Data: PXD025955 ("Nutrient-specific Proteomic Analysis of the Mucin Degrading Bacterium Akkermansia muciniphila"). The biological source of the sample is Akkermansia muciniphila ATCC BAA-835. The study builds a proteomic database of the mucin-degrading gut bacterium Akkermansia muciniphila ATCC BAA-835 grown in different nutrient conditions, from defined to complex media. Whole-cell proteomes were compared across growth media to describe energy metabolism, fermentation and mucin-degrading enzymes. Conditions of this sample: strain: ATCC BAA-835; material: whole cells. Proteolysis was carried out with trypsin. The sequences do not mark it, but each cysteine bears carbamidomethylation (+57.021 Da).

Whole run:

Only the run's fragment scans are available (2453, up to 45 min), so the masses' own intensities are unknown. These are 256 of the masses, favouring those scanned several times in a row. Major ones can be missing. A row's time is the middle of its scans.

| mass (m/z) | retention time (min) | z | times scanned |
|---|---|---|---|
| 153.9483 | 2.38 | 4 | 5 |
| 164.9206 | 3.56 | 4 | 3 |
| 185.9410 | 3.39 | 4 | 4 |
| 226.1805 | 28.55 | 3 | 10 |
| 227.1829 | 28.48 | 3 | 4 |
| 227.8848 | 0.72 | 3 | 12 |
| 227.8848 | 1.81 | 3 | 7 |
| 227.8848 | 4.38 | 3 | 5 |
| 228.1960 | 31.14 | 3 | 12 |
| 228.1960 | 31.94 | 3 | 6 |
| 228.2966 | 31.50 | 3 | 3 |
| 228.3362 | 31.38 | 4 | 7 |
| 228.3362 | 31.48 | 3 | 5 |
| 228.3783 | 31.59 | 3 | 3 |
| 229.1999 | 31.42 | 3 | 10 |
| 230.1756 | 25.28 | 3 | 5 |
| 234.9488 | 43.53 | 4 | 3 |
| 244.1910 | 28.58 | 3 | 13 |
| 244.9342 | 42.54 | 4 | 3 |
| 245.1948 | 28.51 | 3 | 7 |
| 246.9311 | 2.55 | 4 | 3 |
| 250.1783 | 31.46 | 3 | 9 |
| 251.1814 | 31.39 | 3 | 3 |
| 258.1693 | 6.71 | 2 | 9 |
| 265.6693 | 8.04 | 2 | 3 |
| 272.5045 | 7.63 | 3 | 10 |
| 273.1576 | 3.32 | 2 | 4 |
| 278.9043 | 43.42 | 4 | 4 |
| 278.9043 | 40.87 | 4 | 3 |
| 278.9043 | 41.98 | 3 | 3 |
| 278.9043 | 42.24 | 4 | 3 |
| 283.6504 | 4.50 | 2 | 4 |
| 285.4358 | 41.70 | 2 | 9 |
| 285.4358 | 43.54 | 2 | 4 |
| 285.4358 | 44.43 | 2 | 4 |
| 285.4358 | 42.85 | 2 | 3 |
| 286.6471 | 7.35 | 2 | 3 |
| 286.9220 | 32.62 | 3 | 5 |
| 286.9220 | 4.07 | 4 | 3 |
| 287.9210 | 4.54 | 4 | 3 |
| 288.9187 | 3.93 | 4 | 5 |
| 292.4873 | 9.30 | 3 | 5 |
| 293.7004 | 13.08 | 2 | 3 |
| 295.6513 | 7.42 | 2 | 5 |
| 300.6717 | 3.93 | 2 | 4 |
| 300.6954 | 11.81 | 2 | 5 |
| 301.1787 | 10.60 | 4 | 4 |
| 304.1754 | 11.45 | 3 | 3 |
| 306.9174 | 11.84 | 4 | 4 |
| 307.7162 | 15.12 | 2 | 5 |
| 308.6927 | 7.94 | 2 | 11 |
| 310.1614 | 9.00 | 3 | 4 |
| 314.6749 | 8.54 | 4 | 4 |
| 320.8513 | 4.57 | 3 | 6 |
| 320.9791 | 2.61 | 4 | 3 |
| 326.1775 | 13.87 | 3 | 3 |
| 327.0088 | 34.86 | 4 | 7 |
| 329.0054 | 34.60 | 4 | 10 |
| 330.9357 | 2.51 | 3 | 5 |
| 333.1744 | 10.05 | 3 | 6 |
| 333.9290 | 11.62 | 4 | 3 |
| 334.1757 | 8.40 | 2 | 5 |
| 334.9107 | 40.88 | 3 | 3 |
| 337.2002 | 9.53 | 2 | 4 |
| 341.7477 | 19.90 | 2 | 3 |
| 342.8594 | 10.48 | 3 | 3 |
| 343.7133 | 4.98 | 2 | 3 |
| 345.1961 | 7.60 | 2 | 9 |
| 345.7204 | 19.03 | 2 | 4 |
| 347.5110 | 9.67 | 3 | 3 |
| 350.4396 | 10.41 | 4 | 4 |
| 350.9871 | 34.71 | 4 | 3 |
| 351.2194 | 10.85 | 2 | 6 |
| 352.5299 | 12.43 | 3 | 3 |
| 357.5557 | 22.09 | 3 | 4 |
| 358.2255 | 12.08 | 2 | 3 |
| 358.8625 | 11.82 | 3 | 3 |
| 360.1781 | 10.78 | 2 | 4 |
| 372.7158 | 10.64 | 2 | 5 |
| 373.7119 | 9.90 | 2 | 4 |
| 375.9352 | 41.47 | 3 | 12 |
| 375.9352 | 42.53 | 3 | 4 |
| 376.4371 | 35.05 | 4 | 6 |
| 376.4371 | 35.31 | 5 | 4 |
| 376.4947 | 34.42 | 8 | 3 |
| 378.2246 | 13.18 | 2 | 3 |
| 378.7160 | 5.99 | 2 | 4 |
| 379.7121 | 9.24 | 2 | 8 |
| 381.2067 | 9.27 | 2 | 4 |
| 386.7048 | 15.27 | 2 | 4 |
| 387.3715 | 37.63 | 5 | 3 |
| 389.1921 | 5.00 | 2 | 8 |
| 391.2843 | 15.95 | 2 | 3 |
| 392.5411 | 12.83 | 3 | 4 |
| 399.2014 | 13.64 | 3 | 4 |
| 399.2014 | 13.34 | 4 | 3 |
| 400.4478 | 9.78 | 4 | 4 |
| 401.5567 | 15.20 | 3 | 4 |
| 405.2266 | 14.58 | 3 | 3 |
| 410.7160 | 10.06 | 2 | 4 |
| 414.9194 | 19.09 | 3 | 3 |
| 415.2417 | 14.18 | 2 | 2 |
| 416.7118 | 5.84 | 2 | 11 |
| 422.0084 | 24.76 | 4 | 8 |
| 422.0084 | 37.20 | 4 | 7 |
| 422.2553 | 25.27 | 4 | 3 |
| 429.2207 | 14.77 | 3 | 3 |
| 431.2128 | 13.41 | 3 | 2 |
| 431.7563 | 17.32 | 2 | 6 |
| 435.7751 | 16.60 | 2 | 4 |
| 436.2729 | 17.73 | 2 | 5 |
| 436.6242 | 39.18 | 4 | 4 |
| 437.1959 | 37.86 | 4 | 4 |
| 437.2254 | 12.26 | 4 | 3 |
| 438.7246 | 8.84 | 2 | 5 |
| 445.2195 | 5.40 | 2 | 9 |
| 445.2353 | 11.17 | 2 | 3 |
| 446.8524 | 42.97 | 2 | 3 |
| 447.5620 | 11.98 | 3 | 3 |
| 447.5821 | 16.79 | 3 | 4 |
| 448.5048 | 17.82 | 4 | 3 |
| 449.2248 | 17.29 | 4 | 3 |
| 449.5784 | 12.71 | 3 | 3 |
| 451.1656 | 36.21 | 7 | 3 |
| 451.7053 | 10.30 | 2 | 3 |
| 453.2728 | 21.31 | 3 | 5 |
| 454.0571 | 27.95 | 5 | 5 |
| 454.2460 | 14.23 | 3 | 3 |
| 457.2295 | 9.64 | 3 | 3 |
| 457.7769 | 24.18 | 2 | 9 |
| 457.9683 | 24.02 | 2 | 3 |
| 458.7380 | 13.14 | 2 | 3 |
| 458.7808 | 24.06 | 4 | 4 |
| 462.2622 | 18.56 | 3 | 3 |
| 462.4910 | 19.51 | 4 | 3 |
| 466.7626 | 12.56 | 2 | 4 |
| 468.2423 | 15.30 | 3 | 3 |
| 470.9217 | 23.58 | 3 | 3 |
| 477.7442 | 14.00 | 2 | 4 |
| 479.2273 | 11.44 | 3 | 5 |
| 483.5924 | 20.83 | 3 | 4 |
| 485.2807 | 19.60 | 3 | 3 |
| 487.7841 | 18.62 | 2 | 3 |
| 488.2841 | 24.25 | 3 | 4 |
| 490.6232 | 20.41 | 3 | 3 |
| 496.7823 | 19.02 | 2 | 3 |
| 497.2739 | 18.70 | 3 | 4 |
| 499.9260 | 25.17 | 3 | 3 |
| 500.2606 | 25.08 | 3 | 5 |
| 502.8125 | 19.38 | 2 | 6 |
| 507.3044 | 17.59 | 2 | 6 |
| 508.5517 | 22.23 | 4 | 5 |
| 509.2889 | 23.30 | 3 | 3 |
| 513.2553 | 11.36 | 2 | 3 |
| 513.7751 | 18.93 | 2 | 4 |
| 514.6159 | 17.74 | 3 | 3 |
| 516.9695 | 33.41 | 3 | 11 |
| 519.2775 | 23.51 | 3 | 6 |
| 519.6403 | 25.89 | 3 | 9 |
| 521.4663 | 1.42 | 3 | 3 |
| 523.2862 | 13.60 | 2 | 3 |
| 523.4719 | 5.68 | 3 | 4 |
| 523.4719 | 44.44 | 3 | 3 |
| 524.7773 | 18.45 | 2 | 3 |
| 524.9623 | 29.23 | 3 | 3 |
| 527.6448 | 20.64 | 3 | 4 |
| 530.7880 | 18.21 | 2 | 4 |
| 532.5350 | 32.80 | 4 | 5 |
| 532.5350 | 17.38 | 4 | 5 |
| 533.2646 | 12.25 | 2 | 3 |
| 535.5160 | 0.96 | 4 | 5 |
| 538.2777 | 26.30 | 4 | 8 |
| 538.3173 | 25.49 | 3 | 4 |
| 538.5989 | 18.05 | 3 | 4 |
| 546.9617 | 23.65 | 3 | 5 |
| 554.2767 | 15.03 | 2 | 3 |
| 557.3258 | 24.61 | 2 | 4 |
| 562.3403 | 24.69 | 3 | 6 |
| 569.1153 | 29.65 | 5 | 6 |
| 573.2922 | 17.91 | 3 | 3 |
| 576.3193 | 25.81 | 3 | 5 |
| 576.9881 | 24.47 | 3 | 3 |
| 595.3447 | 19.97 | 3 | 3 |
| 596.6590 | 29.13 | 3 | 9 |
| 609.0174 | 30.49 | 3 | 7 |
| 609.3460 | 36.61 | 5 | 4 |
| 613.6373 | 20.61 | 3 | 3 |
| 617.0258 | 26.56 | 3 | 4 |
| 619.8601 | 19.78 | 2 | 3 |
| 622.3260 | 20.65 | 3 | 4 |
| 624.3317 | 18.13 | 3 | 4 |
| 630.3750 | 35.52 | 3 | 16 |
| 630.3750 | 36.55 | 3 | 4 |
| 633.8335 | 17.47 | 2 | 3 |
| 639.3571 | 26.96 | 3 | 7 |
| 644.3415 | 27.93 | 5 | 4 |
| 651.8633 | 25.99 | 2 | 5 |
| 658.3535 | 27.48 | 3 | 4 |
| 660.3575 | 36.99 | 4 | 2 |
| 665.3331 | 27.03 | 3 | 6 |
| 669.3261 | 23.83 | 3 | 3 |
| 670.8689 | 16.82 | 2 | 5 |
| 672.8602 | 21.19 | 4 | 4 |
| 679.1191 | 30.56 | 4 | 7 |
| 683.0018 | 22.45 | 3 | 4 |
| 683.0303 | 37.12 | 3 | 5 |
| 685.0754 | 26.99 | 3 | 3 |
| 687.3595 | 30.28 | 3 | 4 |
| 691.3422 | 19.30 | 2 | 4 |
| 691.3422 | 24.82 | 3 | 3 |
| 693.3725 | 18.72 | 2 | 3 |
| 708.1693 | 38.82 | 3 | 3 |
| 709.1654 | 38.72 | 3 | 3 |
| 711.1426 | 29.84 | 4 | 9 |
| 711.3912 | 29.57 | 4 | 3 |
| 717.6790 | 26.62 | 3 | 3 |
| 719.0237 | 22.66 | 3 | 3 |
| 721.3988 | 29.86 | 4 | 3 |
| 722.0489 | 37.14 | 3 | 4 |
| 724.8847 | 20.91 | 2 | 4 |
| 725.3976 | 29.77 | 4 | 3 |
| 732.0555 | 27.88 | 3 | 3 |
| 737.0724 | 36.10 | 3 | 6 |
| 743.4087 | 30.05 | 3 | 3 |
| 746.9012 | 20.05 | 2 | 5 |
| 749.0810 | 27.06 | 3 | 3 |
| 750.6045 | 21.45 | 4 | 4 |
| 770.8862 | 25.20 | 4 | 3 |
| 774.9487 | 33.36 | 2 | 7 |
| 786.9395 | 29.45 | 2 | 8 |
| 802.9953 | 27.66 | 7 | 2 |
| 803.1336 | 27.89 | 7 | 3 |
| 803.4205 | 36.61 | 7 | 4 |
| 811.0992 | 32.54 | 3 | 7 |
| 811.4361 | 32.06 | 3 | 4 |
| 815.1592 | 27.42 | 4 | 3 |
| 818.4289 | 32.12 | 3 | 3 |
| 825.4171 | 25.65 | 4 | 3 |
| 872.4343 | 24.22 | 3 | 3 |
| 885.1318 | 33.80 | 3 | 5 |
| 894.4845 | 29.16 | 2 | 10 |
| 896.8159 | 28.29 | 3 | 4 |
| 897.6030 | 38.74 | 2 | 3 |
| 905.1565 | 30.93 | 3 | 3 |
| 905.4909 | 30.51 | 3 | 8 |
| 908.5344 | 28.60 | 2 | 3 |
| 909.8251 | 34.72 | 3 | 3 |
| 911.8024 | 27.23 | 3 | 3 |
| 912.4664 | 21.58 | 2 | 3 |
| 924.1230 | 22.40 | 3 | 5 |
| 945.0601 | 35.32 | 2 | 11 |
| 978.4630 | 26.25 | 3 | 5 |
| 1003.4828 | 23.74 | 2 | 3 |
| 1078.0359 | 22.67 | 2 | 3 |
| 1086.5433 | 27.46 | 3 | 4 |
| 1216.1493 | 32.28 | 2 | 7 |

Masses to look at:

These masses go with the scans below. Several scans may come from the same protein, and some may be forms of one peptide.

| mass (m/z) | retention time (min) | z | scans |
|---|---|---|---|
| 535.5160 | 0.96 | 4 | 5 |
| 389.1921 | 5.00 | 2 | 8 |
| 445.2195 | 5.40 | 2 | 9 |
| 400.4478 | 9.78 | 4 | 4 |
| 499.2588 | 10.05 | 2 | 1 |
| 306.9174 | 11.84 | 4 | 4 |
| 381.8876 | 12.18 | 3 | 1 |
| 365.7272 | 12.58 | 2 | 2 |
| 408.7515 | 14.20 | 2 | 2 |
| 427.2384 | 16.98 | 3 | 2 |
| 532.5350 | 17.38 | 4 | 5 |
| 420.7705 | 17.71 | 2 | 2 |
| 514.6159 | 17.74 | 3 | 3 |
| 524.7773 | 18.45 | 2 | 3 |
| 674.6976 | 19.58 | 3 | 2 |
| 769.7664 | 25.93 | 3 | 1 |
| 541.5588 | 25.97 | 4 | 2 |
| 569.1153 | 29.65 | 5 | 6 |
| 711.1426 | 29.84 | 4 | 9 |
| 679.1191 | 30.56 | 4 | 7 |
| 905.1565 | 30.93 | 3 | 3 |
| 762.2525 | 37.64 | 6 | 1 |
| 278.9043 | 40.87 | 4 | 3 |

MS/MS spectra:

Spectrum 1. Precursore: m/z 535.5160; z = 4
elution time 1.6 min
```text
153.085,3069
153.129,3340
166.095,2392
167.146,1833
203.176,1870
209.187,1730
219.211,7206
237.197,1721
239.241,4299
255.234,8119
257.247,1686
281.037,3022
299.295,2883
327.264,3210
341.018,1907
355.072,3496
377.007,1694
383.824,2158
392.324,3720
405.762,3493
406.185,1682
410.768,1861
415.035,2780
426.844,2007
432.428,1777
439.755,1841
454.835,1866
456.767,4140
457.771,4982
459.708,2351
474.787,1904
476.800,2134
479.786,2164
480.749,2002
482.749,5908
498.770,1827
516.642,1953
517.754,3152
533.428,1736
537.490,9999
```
Rank 1: no peptide assigned

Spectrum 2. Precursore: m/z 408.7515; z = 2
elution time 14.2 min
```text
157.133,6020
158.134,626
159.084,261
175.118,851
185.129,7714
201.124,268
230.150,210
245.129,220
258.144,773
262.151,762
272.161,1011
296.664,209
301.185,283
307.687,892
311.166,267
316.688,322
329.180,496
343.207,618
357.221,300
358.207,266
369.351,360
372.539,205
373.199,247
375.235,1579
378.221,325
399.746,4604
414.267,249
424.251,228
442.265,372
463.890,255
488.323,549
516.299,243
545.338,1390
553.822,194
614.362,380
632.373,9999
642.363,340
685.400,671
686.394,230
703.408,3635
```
Rank 1: IASGIISR
Estimated confidence: 0.99
Labelled peaks: y1 (175.118) | y2 (262.151) | y3 (375.235) | y4 (488.323) | y5 (545.338) | y6 (632.373) | y6(2+) (316.688) | y7 (703.408) | b2 (185.129) | b3 (272.161) | b4 (329.180) | b5 (442.265) | y2-NH3 (245.129) | y3-H2O (357.221) | y3-NH3 (358.207) | y6-H2O (614.362) | y6-H2O(2+) (307.687) | y7-H2O (685.400) | y7-NH3 (686.394) | y7-H2O(2+) (343.207) | b4-H2O (311.166) | b5-H2O (424.251) | a2 (157.133) | a4 (301.185) | precursor-H2O(2+) (399.746) | internal-IS (201.124) | internal-SGI (258.144) | a2 isotope (158.134)

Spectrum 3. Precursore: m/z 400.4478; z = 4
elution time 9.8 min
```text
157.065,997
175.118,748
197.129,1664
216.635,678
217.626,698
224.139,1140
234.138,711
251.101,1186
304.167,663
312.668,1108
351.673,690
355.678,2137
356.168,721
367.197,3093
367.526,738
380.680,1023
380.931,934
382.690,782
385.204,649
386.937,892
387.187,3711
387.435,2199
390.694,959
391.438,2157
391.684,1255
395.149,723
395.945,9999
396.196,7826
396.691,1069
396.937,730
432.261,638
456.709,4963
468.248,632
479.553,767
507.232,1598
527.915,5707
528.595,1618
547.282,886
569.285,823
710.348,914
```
Rank 1: QIKDTTSDYDREK
Estimated confidence: 0.90
Labelled peaks: y3 (432.261) | y3(2+) (216.635) | y4 (547.282) | y5 (710.348) | y5(2+) (355.678) | y7(2+) (456.709) | y8(2+) (507.232) | b2-H2O (224.139) | b4-NH3 (468.248) | b4-H2O(2+) (234.138) | b5-NH3 (569.285) | precursor-H2O(4+) (395.945) | precursor-NH3(4+) (396.196)

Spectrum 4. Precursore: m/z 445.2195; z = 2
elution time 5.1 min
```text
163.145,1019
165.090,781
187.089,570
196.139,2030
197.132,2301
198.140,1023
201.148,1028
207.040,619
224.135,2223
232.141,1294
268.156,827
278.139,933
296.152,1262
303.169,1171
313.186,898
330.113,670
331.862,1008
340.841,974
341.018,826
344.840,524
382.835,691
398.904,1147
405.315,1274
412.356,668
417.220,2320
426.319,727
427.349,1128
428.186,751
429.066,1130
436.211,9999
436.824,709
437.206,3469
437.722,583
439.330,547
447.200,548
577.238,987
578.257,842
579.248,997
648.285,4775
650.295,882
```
Rank 1: QLACNAGR
Estimated confidence: 0.90
Labelled peaks: y2 (232.141) | y4 (417.220) | y6 (648.285) | b3 (313.186) | b2-H2O (224.135) | precursor-H2O(2+) (436.211)

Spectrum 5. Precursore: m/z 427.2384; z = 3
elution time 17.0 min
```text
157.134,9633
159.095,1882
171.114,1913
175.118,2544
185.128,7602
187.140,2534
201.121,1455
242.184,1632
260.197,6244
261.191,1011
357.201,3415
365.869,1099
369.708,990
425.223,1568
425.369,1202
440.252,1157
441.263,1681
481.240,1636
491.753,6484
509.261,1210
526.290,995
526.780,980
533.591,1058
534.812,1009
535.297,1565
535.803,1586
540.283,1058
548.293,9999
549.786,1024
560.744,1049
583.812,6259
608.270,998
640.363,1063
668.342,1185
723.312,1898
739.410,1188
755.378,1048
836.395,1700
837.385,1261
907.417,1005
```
Rank 1: IAIGADHAGVDLK
Estimated confidence: 0.90
Labelled peaks: y2 (260.197) | y7 (739.410) | y10(2+) (491.753) | y11(2+) (548.293) | y12(2+) (583.812) | b2 (185.128) | y2-H2O (242.184) | a2 (157.134) | internal-IG (171.114)

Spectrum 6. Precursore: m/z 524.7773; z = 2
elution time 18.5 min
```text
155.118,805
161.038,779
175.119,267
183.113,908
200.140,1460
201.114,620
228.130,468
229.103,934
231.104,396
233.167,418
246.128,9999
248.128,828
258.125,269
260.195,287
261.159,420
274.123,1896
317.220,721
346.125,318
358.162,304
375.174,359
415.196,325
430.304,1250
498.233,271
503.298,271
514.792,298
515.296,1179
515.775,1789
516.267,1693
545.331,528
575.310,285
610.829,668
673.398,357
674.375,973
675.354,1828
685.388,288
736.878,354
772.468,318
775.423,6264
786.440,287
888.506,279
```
Rank 1: CITEDLGIK
Estimated confidence: 0.90
Labelled peaks: y2 (260.195) | y3 (317.220) | y4 (430.304) | y5 (545.331) | y6 (674.375) | y7 (775.423) | y8 (888.506) | b2 (274.123) | b3 (375.174) | a2 (246.128) | internal-TED (346.125) | internal-EDL (358.162)

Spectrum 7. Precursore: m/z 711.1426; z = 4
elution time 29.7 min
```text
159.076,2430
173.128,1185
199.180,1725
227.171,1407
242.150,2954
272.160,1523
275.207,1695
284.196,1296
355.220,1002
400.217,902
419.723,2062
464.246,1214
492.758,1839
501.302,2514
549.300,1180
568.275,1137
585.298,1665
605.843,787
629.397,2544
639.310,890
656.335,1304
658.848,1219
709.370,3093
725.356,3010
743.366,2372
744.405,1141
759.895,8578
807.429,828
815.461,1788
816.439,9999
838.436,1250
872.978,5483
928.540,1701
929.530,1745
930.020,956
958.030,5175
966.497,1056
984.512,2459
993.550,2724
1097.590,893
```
Rank 1: SALQNAASIAGLLLTTECVIADKPEKK
Estimated confidence: 0.99
Labelled peaks: y2 (275.207) | y4 (501.302) | y5 (629.397) | y7 (815.461) | y8 (928.540) | y11(2+) (658.848) | y12(2+) (709.370) | y13(2+) (759.895) | y14(2+) (816.439) | y15(2+) (872.978) | y17(2+) (958.030) | y18(2+) (993.550) | b2 (159.076) | b3 (272.160) | b4 (400.217) | b6 (585.298) | b7 (656.335) | b8 (743.366) | b11 (984.512) | b12 (1097.590) | y4-H2O(2+) (242.150) | y14-H2O(2+) (807.429) | b6-NH3 (568.275) | b7-NH3 (639.310) | b8-H2O (725.356) | b9-H2O (838.436) | b11-H2O (966.497) | internal-GLL (284.196)

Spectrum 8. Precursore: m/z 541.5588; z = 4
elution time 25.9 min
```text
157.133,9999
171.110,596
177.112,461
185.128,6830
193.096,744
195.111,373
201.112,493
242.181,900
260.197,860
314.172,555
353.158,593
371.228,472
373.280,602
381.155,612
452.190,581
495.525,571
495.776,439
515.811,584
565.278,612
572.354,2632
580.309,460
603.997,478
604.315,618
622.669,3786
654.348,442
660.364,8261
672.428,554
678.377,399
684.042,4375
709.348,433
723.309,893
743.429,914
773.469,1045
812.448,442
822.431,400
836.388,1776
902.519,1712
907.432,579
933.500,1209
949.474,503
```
Compared with scan 5, the neutral mass is about 883.51 Da heavier. The peaks in common include that scan's b2 and y2. Shifted by that mass, divided by the ion's charge: that scan's y10(2+) to 933.500 (y18(2+) here).
Rank 1: IAIGADHAGVDLKETVAELLK
Estimated confidence: 0.99
Labelled peaks: y2 (260.197) | y3 (373.280) | y6 (672.428) | y7 (773.469) | y8 (902.519) | y9(2+) (515.811) | y10(2+) (572.354) | y14(2+) (743.429) | y18(2+) (933.500) | y18(3+) (622.669) | y19(3+) (660.364) | y19(4+) (495.525) | y20(3+) (684.042) | b2 (185.128) | a2 (157.133) | internal-AEL (314.172) | internal-LKE (371.228) | y19(4+) isotope (495.776)

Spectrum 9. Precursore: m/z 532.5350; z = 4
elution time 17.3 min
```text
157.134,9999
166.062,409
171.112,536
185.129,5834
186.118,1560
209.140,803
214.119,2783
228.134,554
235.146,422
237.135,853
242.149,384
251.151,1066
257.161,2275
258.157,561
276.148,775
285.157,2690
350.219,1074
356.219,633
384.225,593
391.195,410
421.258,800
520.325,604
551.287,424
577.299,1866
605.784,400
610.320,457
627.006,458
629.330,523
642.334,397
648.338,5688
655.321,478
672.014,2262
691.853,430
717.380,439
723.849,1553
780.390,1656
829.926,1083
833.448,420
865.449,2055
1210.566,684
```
Rank 1: LAGGVAVIHVGAATETEM(ox)KEK
Estimated confidence: 0.99
Labelled peaks: y4 (551.287) | y4(2+) (276.148) | y6(2+) (391.195) | y11 (1210.566) | y11(2+) (605.784) | y12(2+) (655.321) | y13(2+) (723.849) | y14(2+) (780.390) | y15(2+) (829.926) | y16(2+) (865.449) | y16(3+) (577.299) | y17(3+) (610.320) | y18(3+) (629.330) | y19(3+) (648.338) | y20(3+) (672.014) | b2 (185.129) | b3 (242.149) | y6-CH4SO (717.380) | y13-CH4SO(2+) (691.853) | y16-CH4SO(2+) (833.448) | a2 (157.134) | internal-VA (171.112) | internal-HV-CO (209.140) | internal-GGV (214.119) | internal-GVA (228.134) | internal-HV (237.135) | internal-IH (251.151) | internal-AGGV (285.157) | internal-VIH (350.219) | internal-AVIH (421.258)

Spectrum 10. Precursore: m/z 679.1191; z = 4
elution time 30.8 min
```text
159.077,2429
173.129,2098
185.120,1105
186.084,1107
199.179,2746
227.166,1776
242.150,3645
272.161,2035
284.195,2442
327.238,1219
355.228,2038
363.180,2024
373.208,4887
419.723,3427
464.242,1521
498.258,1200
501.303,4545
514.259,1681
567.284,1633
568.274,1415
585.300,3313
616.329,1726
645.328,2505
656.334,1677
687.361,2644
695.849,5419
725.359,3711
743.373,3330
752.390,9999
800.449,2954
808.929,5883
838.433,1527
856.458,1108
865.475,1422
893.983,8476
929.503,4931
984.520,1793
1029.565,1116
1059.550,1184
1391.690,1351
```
Relative to scan 7, this peptide measures about 128.09 Da lighter. Shared peaks include scan 7's b2, b3, b6, b7, b8 and b11. Shifted by that mass, divided by the ion's charge: scan 7's y4 to 373.208 (y3 here), y5 to 501.303 (y4 here), y7 to 687.361 (y6 here), y8 to 800.449 (y7 here), y12(2+) to 645.328 (y11(2+) here).
Rank 1: SALQNAASIAGLLLTTECVIADKPEK
Estimated confidence: 0.99
Labelled peaks: y3 (373.208) | y4 (501.303) | y5 (616.329) | y6 (687.361) | y7 (800.449) | y9 (1059.550) | y11(2+) (645.328) | y12(2+) (695.849) | y12(3+) (464.242) | y13(2+) (752.390) | y14(2+) (808.929) | y15(2+) (865.475) | y16(2+) (893.983) | y17(2+) (929.503) | y19(2+) (1029.565) | b2 (159.077) | b3 (272.161) | b5 (514.259) | b6 (585.300) | b7 (656.334) | b8 (743.373) | b9 (856.458) | b11 (984.520) | y4-H2O(2+) (242.150) | b6-H2O (567.284) | b6-NH3 (568.274) | b8-H2O (725.359) | b9-H2O (838.433) | internal-GLL (284.195)

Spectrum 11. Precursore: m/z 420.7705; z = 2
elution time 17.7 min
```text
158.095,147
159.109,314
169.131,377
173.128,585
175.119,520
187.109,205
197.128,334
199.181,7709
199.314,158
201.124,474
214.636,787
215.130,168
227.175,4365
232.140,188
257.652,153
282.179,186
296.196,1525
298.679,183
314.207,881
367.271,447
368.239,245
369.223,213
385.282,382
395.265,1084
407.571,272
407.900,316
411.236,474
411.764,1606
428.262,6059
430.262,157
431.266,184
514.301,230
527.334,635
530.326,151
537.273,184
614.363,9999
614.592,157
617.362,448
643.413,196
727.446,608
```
Rank 1: LLSVPVGR
Estimated confidence: 0.99
Labelled peaks: y1 (175.119) | y2 (232.140) | y4 (428.262) | y4(2+) (214.636) | y5 (527.334) | y6 (614.363) | y7 (727.446) | b2 (227.175) | b3 (314.207) | y1-NH3 (158.095) | y4-NH3 (411.236) | y6-H2O(2+) (298.679) | b3-H2O (296.196) | b4-H2O (395.265) | a2 (199.181) | precursor-H2O(2+) (411.764) | internal-LS-CO (173.128) | internal-SV (187.109) | internal-VP (197.128) | internal-LS (201.124)

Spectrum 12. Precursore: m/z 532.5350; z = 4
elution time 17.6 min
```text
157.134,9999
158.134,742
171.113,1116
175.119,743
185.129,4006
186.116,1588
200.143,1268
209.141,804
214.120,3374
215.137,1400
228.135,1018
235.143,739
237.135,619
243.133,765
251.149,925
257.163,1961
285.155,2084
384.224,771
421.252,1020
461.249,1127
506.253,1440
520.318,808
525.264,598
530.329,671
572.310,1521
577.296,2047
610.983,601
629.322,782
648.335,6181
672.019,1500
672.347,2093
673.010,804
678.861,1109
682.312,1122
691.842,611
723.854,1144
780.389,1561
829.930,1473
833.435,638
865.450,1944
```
Same precursor as scan 9 and at about the same time. Shared peaks include that scan's y13(2+), y14(2+), y15(2+), y16(2+), y16(3+), y18(3+), y19(3+) and y20(3+).
Rank 1: LAGGVAVIHVGAATETEM(ox)KEK
Estimated confidence: 0.90
Labelled peaks: y13(2+) (723.854) | y14(2+) (780.389) | y15(2+) (829.930) | y16(2+) (865.450) | y16(3+) (577.296) | y18(3+) (629.322) | y19(3+) (648.335) | y20(3+) (672.019) | b2 (185.129) | a2 (157.134) | internal-VA (171.113) | internal-HV-CO (209.141) | internal-GGV (214.120) | internal-GVA (228.135) | internal-HV (237.135) | internal-IH (251.149) | internal-AGGV (285.155)

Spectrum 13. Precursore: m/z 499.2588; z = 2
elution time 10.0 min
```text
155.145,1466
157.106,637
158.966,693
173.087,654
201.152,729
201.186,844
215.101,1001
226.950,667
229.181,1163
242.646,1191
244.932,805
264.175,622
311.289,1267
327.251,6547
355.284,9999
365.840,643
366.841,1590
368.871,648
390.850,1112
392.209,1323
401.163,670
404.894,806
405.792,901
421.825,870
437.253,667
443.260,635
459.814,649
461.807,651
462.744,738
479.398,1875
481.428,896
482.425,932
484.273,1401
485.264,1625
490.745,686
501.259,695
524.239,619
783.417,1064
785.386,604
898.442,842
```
Rank 1: VDDALHATR
Estimated confidence: 0.90
Labelled peaks: y7 (783.417) | y7(2+) (392.209) | y8 (898.442) | b2 (215.101) | b4 (401.163) | precursor-NH3(2+) (490.745)

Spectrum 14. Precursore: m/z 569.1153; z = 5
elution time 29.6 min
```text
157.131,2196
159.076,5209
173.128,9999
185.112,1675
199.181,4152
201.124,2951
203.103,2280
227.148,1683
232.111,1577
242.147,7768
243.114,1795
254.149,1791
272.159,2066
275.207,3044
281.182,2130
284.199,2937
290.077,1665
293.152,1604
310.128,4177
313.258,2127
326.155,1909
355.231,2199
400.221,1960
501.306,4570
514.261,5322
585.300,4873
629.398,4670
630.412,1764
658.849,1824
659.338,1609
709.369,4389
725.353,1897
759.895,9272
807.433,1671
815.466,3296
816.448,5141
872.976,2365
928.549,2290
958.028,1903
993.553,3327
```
The same neutral mass as scan 7, in a different charge state and at about the same time. The peaks in common include scan 7's y8, y11(2+), y12(2+), y13(2+), y14(2+), y15(2+), y17(2+) and y18(2+).
Rank 1: SALQNAASIAGLLLTTECVIADKPEKK
Estimated confidence: 0.99
Labelled peaks: y2 (275.207) | y4 (501.306) | y5 (629.398) | y7 (815.466) | y8 (928.549) | y11(2+) (658.849) | y12(2+) (709.369) | y13(2+) (759.895) | y14(2+) (816.448) | y15(2+) (872.976) | y17(2+) (958.028) | y18(2+) (993.553) | b2 (159.076) | b3 (272.159) | b4 (400.221) | b5 (514.261) | b6 (585.300) | y4-H2O(2+) (242.147) | y14-H2O(2+) (807.433) | b3-H2O (254.149) | b8-H2O (725.353) | internal-SI-CO (173.128) | internal-SI (201.124) | internal-TT (203.103) | internal-GLL (284.199) | internal-IAGL (355.231)

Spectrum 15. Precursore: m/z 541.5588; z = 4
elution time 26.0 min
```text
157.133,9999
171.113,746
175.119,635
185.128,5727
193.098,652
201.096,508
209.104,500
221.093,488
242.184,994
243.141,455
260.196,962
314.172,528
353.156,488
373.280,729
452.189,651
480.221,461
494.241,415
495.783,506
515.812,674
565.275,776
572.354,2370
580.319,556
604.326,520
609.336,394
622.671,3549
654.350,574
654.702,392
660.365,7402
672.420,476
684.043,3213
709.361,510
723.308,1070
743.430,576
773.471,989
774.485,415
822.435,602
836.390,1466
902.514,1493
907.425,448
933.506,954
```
The same precursor as scan 8 and at about the same time. The peaks in common include scan 8's y8, y9(2+), y10(2+), y14(2+), y18(2+), y18(3+), y19(3+) and y20(3+).
Rank 1: IAIGADHAGVDLKETVAELLK
Estimated confidence: 0.99
Labelled peaks: y2 (260.196) | y3 (373.280) | y6 (672.420) | y7 (773.471) | y8 (902.514) | y9(2+) (515.812) | y10(2+) (572.354) | y14(2+) (743.430) | y18(2+) (933.506) | y18(3+) (622.671) | y19(3+) (660.365) | y20(3+) (684.043) | b2 (185.128) | y2-H2O (242.184) | b17-H2O(2+) (822.435) | a2 (157.133) | internal-IG (171.113) | internal-HA (209.104) | internal-AEL (314.172)

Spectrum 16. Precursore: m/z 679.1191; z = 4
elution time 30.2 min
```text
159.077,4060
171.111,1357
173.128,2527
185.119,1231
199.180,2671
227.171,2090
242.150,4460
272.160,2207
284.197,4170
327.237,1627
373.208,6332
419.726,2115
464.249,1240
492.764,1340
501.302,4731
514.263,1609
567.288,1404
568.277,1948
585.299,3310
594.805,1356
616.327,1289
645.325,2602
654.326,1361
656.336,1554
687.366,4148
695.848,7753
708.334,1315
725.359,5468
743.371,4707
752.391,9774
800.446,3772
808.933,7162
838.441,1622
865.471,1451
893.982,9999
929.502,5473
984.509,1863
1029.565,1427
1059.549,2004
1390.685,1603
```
The same precursor as scan 10. Shared peaks include scan 10's y11(2+), y12(2+), y13(2+), y14(2+), y15(2+), y16(2+), y17(2+) and y19(2+).
Rank 1: SALQNAASIAGLLLTTECVIADKPEK
Estimated confidence: 0.99
Labelled peaks: y3 (373.208) | y4 (501.302) | y5 (616.327) | y6 (687.366) | y7 (800.446) | y9 (1059.549) | y10(2+) (594.805) | y11(2+) (645.325) | y12 (1390.685) | y12(2+) (695.848) | y13(2+) (752.391) | y14(2+) (808.933) | y15(2+) (865.471) | y16(2+) (893.982) | y17(2+) (929.502) | y19(2+) (1029.565) | b2 (159.077) | b3 (272.160) | b5 (514.263) | b6 (585.299) | b7 (656.336) | b8 (743.371) | b11 (984.509) | y4-H2O(2+) (242.150) | b6-H2O (567.288) | b6-NH3 (568.277) | b8-H2O (725.359) | b9-H2O (838.441) | internal-GL (171.111) | internal-GLL (284.197)

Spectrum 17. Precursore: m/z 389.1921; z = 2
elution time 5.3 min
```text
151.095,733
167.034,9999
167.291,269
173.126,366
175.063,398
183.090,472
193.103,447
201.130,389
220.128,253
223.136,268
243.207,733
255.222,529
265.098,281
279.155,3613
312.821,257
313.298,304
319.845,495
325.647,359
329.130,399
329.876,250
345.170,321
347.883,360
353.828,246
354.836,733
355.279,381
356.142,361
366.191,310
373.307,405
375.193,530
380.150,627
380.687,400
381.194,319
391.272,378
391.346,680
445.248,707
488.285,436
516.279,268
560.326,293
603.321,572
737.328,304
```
Rank 1: SSDIEAR
Estimated confidence: 0.90
Labelled peaks: y3 (375.193) | y4 (488.285) | y5 (603.321)

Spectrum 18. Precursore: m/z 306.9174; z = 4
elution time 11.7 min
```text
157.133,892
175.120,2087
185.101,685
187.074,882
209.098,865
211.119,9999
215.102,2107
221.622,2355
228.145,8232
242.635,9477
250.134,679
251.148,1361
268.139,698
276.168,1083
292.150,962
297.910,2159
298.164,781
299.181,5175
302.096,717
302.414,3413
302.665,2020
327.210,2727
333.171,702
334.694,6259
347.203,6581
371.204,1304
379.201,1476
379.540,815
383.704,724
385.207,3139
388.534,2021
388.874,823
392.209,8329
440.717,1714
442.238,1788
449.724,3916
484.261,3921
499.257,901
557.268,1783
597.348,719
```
Rank 1: ARVDDALHATR
Estimated confidence: 0.99
Labelled peaks: y1 (175.120) | y2 (276.168) | y3 (347.203) | y4 (484.261) | y4(2+) (242.635) | y5 (597.348) | y5(2+) (299.181) | y6(2+) (334.694) | y7(2+) (392.209) | y8(2+) (449.724) | y9(2+) (499.257) | y9(3+) (333.171) | y9(4+) (250.134) | y10(3+) (385.207) | b2 (228.145) | b3 (327.210) | b4 (442.238) | b4(2+) (221.622) | b5 (557.268) | b7(2+) (371.204) | y8-H2O(2+) (440.717) | b2-NH3 (211.119) | precursor-H2O(4+) (302.414) | precursor-NH3(4+) (302.665) | internal-VD (215.102) | internal-DDA (302.096)

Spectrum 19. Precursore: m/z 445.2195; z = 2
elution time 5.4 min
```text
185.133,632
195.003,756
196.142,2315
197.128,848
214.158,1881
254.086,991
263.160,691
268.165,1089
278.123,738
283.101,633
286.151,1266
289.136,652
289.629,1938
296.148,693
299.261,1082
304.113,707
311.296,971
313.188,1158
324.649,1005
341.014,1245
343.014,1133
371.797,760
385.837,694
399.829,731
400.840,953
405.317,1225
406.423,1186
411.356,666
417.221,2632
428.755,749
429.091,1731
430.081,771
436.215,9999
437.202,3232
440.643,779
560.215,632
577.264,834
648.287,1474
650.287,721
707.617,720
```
The same precursor as scan 4 and at about the same time. Recurring here: scan 4's b3, y4 and y6.
Rank 1: QLACNAGR
Estimated confidence: 0.85
Labelled peaks: y4 (417.221) | y6 (648.287) | y6(2+) (324.649) | b3 (313.188) | y3-NH3 (286.151) | y5-NH3 (560.215) | a2 (214.158) | precursor-H2O(2+) (436.215)

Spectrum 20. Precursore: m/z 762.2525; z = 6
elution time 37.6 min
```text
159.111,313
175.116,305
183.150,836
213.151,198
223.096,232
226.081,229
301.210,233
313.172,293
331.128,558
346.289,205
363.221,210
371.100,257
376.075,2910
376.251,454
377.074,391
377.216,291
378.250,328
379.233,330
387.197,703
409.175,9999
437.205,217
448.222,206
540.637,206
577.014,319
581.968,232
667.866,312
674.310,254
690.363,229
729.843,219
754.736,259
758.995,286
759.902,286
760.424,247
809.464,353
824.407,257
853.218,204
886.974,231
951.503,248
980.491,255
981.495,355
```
Rank 1: not identified

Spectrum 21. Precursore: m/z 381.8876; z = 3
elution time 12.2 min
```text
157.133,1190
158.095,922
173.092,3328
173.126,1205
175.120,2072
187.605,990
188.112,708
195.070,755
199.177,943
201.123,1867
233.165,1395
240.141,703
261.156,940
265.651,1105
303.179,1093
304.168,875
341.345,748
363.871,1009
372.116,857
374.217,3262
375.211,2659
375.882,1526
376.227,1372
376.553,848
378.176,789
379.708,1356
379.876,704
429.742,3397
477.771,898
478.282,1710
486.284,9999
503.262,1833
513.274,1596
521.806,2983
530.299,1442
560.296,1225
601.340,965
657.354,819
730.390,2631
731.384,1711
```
Rank 1: TALKENLAQR
Estimated confidence: 0.99
Labelled peaks: y1 (175.120) | y2 (303.179) | y3 (374.217) | y5 (601.340) | y6 (730.390) | y7(2+) (429.742) | y8(2+) (486.284) | y9(2+) (521.806) | b2 (173.092) | b6 (657.354) | y1-NH3 (158.095) | y8-NH3(2+) (477.771) | precursor-H2O(3+) (375.882)

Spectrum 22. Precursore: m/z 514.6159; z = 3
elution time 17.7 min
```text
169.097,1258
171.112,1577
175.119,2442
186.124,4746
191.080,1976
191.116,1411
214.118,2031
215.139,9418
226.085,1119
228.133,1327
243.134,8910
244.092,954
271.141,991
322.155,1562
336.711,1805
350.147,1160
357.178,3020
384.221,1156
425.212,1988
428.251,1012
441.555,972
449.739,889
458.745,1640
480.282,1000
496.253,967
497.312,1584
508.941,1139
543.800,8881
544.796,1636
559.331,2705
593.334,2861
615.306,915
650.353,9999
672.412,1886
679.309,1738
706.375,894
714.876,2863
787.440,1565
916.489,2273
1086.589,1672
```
Rank 1: LENVGIEDLGQAKR
Estimated confidence: 0.99
Labelled peaks: y1 (175.119) | y5 (559.331) | y6 (672.412) | y6(2+) (336.711) | y7 (787.440) | y8 (916.489) | y8(2+) (458.745) | y10 (1086.589) | y10(2+) (543.800) | y11(2+) (593.334) | y12(2+) (650.353) | y13(2+) (714.876) | b2 (243.134) | b3 (357.178) | y8-H2O(2+) (449.739) | a2 (215.139) | precursor-NH3(3+) (508.941) | internal-GI (171.112) | internal-NV-CO (186.124) | internal-NV (214.118) | internal-EN (244.092) | internal-NVG (271.141) | internal-NVGI (384.221)

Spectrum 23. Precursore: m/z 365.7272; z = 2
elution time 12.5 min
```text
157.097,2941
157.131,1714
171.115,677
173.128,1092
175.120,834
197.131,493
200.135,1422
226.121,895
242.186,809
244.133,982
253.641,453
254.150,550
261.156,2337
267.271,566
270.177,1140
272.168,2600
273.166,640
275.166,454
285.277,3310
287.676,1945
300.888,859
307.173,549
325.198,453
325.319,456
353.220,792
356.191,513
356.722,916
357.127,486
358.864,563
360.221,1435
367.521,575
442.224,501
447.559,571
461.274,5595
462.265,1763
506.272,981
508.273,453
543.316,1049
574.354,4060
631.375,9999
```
Rank 1: VGITVNK
Estimated confidence: 0.98
Labelled peaks: y2 (261.156) | y3 (360.221) | y4 (461.274) | y5 (574.354) | y6 (631.375) | b2 (157.097) | b3 (270.177) | y2-NH3 (244.133) | b4-H2O (353.220) | a3 (242.186) | precursor-H2O(2+) (356.722)

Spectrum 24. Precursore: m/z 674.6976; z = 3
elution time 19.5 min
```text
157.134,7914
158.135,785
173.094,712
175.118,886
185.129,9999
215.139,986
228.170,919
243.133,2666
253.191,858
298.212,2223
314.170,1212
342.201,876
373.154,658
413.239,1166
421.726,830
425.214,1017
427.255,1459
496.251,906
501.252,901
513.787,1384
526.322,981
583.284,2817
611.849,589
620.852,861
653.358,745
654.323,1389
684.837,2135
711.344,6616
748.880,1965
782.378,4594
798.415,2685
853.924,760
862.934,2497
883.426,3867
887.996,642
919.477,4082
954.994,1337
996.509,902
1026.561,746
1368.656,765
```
Rank 1: LALEVKPQM(ox)ITAGASAYSR
Estimated confidence: 0.98
Labelled peaks: y1 (175.118) | y3 (425.214) | y4 (496.251) | y5 (583.284) | y6 (654.323) | y7 (711.344) | y8 (782.378) | y9 (883.426) | y10 (996.509) | y13 (1368.656) | y13(2+) (684.837) | y14(2+) (748.880) | y15(2+) (798.415) | y16(2+) (862.934) | y17(2+) (919.477) | y18(2+) (954.994) | b2 (185.129) | b3 (298.212) | b4 (427.255) | b5 (526.322) | b9 (1026.561) | b9(2+) (513.787) | b11(2+) (620.852) | y16-H2O(2+) (853.924) | b11-H2O(2+) (611.849) | a2 (157.134) | precursor-CH4SO(3+) (653.358) | internal-TA (173.094) | internal-IT (215.139) | internal-VK (228.170) | internal-LE (243.133) | internal-ALE (314.170) | internal-LEV (342.201) | internal-PQM(ox) (373.154) | internal-ALEV (413.239) | internal-KPQM(ox) (501.252) | a2 isotope (158.135)

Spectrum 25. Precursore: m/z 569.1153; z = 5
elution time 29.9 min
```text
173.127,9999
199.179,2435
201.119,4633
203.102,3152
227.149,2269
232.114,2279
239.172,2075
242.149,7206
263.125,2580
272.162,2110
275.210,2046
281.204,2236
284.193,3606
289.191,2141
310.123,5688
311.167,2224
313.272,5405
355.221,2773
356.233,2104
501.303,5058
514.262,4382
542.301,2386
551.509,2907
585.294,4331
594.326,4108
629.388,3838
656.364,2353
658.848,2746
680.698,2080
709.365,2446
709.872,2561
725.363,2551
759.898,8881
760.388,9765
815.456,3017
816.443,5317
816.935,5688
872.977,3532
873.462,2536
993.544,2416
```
The same precursor as scan 14 and at about the same time. The peaks in common include scan 14's y5, y7, y11(2+), y12(2+), y13(2+), y14(2+), y15(2+) and y18(2+).
Rank 1: SALQNAASIAGLLLTTECVIADKPEKK
Estimated confidence: 0.99
Labelled peaks: y2 (275.210) | y4 (501.303) | y5 (629.388) | y7 (815.456) | y10(2+) (594.326) | y11(2+) (658.848) | y12(2+) (709.365) | y13(2+) (759.898) | y14(2+) (816.443) | y15(2+) (872.977) | y18(2+) (993.544) | b3 (272.162) | b5 (514.262) | b6 (585.294) | y4-H2O(2+) (242.149) | b8-H2O (725.363) | internal-TT (203.102) | y12(2+) isotope (709.872)

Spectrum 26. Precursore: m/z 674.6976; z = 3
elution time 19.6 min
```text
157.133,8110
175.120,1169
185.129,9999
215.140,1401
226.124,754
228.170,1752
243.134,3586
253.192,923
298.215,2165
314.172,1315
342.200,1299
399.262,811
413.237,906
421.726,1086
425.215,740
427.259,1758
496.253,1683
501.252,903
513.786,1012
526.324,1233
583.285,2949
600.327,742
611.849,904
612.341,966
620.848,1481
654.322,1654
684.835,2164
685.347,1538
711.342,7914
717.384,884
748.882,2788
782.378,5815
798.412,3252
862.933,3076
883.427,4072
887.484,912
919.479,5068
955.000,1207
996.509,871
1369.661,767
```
The same precursor as scan 24 and at about the same time. The peaks in common include scan 24's y9, y10, y13(2+), y14(2+), y15(2+), y16(2+), y17(2+) and y18(2+).
Rank 1: LALEVKPQM(ox)ITAGASAYSR
Estimated confidence: 0.99
Labelled peaks: y1 (175.120) | y3 (425.215) | y4 (496.253) | y5 (583.285) | y6 (654.322) | y7 (711.342) | y8 (782.378) | y9 (883.427) | y10 (996.509) | y13(2+) (684.835) | y14(2+) (748.882) | y15(2+) (798.412) | y16(2+) (862.933) | y17(2+) (919.479) | y18(2+) (955.000) | b2 (185.129) | b3 (298.215) | b4 (427.259) | b5 (526.324) | b9(2+) (513.786) | b11(2+) (620.848) | y17-CH4SO(2+) (887.484) | b11-H2O(2+) (611.849) | b11-NH3(2+) (612.341) | a2 (157.133) | a4 (399.262) | internal-IT (215.140) | internal-VK (228.170) | internal-LE (243.134) | internal-ALE (314.172) | internal-LEV (342.200) | internal-ALEV (413.237) | internal-KPQM(ox) (501.252)

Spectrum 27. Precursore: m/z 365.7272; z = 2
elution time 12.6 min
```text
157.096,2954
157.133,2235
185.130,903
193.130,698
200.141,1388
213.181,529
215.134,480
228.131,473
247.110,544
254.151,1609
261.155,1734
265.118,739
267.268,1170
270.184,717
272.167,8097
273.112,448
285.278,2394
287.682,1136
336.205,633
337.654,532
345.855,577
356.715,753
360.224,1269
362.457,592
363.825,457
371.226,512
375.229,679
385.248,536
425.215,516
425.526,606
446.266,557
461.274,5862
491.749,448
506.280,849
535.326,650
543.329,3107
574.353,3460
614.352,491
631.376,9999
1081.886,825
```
The same precursor as scan 23 and at about the same time. Shared peaks include scan 23's b2, b3, y2, y3, y4, y5 and y6.
Rank 1: VGITVNK
Estimated confidence: 0.98
Labelled peaks: y2 (261.155) | y3 (360.224) | y4 (461.274) | y5 (574.353) | y5(2+) (287.682) | y6 (631.376) | b2 (157.096) | b3 (270.184) | b4 (371.226) | y6-NH3 (614.352) | precursor-H2O(2+) (356.715)

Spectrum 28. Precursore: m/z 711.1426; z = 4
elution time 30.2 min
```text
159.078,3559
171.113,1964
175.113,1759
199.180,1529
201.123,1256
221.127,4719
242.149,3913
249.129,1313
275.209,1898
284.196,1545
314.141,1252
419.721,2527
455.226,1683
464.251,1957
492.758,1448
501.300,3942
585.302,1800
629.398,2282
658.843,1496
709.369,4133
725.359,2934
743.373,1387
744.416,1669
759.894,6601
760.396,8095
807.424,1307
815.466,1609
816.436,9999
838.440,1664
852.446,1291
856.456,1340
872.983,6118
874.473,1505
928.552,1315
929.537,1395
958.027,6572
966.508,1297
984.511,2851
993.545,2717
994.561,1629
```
Same precursor as scan 7. The peaks in common include that scan's y8, y11(2+), y12(2+), y13(2+), y14(2+), y15(2+), y17(2+) and y18(2+).
Rank 1: SALQNAASIAGLLLTTECVIADKPEKK
Estimated confidence: 0.99
Labelled peaks: y2 (275.209) | y4 (501.300) | y5 (629.398) | y6 (744.416) | y7 (815.466) | y8 (928.552) | y11(2+) (658.843) | y12(2+) (709.369) | y13(2+) (759.894) | y14(2+) (816.436) | y15(2+) (872.983) | y16(2+) (929.537) | y17(2+) (958.027) | y18(2+) (993.545) | b2 (159.078) | b6 (585.302) | b8 (743.373) | b9 (856.456) | b11 (984.511) | y4-H2O(2+) (242.149) | y14-H2O(2+) (807.424) | b8-H2O (725.359) | b9-H2O (838.440) | b11-H2O (966.508) | internal-GL (171.113) | internal-SI (201.123) | internal-GLL (284.196) | y13(2+) isotope (760.396)

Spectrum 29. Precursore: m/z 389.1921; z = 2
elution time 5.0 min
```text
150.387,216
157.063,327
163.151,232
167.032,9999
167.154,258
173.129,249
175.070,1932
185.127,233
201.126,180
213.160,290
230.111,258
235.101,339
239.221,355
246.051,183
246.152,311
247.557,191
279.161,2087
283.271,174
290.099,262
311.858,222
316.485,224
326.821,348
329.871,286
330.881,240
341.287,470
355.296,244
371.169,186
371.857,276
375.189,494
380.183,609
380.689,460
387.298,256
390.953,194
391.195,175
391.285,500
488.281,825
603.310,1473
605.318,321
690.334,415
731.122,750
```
Rank 1: SSDIEAR
Estimated confidence: 0.90
Labelled peaks: y2 (246.152) | y4 (488.281) | y5 (603.310) | y6 (690.334) | b2 (175.070) | b3 (290.099) | b2-H2O (157.063) | precursor-H2O(2+) (380.183)

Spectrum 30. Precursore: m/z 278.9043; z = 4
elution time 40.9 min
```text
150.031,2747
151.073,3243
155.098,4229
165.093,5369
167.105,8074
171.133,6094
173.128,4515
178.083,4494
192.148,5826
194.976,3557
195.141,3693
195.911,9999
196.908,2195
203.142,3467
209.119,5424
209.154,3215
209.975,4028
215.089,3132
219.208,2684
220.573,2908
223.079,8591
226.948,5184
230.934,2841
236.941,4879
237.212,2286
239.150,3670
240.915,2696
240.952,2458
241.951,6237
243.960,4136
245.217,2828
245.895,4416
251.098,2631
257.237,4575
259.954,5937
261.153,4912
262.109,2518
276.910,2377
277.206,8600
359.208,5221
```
Rank 1: no reliable match

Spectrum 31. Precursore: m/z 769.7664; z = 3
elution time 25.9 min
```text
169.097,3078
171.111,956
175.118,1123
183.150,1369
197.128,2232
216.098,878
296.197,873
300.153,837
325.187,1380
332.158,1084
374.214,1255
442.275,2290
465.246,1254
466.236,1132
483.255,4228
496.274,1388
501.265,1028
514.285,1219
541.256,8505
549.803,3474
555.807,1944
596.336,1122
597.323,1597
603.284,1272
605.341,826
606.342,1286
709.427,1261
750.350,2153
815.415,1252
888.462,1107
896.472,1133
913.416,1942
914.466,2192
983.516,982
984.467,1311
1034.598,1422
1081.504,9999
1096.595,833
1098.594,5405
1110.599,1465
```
Rank 1: QSVSVPVQTGILPIDAM(ox)IPIGR
Estimated confidence: 0.90
Labelled peaks: y1 (175.118) | y4 (442.275) | y8 (888.462) | y10 (1098.594) | y10(2+) (549.803) | y11(2+) (606.342) | b2 (216.098) | b5 (501.265) | b10 (983.516) | b11 (1096.595) | y10-CH4SO (1034.598) | b5-H2O (483.255) | internal-VPV (296.197) | internal-IDA (300.153) | internal-PVQ (325.187) | internal-PVQTGI (596.336)

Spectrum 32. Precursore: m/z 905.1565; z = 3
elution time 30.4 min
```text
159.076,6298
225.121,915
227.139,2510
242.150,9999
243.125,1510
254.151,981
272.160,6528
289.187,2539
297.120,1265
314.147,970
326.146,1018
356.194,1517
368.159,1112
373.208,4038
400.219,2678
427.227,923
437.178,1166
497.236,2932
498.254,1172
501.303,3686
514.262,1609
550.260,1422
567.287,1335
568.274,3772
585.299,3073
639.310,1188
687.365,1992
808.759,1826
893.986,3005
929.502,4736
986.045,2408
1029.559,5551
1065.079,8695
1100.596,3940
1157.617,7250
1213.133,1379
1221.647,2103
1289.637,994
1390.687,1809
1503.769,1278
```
Same neutral mass as scan 10, at another charge and at about the same time. The peaks in common include that scan's b5, b6, y3, y4, y6, y16(2+), y17(2+) and y19(2+).
Rank 1: SALQNAASIAGLLLTTECVIADKPEK
Estimated confidence: 0.99
Labelled peaks: y3 (373.208) | y4 (501.303) | y6 (687.365) | y11 (1289.637) | y12 (1390.687) | y13 (1503.769) | y16(2+) (893.986) | y17(2+) (929.502) | y18(2+) (986.045) | y19(2+) (1029.559) | y20(2+) (1065.079) | y21(2+) (1100.596) | y22(2+) (1157.617) | y23(2+) (1221.647) | b2 (159.076) | b3 (272.160) | b4 (400.219) | b5 (514.262) | b6 (585.299) | y4-H2O(2+) (242.150) | y23-NH3(2+) (1213.133) | b3-H2O (254.151) | b5-NH3 (497.236) | b6-H2O (567.287) | b6-NH3 (568.274) | b7-NH3 (639.310) | internal-QNA (314.147) | internal-LQN (356.194) | internal-ALQN (427.227)

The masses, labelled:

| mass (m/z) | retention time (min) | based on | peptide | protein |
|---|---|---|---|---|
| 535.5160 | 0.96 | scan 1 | unknown | - |
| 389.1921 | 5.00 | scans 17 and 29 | SSDIEAR | groEL |
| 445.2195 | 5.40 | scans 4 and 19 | QLACNAGR | groEL |
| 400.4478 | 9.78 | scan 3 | QIKDTTSDYDREK | groEL |
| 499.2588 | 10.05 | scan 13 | VDDALHATR | groEL |
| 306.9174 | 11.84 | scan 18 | ARVDDALHATR | groEL |
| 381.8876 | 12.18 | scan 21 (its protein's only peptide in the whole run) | TALKENLAQR | tig (rests on one peptide) |
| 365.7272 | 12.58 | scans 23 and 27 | VGITVNK | glyA |
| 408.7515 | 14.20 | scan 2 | IASGIISR | atpA |
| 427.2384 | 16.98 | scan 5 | IAIGADHAGVDLK | glyA |
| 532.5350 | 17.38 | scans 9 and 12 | LAGGVAVIHVGAATETEM(ox)KEK | groEL |
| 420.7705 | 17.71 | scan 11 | LLSVPVGR | atpA |
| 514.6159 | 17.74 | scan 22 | LENVGIEDLGQAKR | groEL |
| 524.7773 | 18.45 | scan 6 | CITEDLGIK | groEL |
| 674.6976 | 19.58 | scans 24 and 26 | LALEVKPQM(ox)ITAGASAYSR | glyA |
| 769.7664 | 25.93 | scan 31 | QSVSVPVQTGILPIDAM(ox)IPIGR | atpA |
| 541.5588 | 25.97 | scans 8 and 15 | IAIGADHAGVDLKETVAELLK | glyA |
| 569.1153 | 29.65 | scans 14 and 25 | SALQNAASIAGLLLTTECVIADKPEKK | groEL |
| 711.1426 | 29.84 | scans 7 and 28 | SALQNAASIAGLLLTTECVIADKPEKK | groEL |
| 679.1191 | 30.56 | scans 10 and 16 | SALQNAASIAGLLLTTECVIADKPEK | groEL |
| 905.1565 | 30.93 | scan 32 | SALQNAASIAGLLLTTECVIADKPEK | groEL |
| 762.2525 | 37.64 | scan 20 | unknown | - |
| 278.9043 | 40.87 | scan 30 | unknown | - |

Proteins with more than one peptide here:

- Scans 2, 11 and 31: 3 peptides of ATP synthase subunit alpha (atpA, B2UNX6). These scans cover residues 90-97 and 128-157 of its 510 residues.
- Scans 3, 4, 6, 7, 9, 10, 12, 13, 14, 16, 17, 18, 19, 22, 25, 28, 29 and 32: 10 peptides of Chaperonin GroEL (groEL, B2UKV8). These scans cover residues 299-321, 338-344, 351-363, 371-391, 393-403, 451-458 and 501-527 of its 550 residues.
- Scans 5, 8, 15, 23, 24, 26 and 27: 4 peptides of Serine hydroxymethyltransferase (glyA, B2UM06). These scans cover residues 11-31, 307-325 and 483-489 of its 566 residues.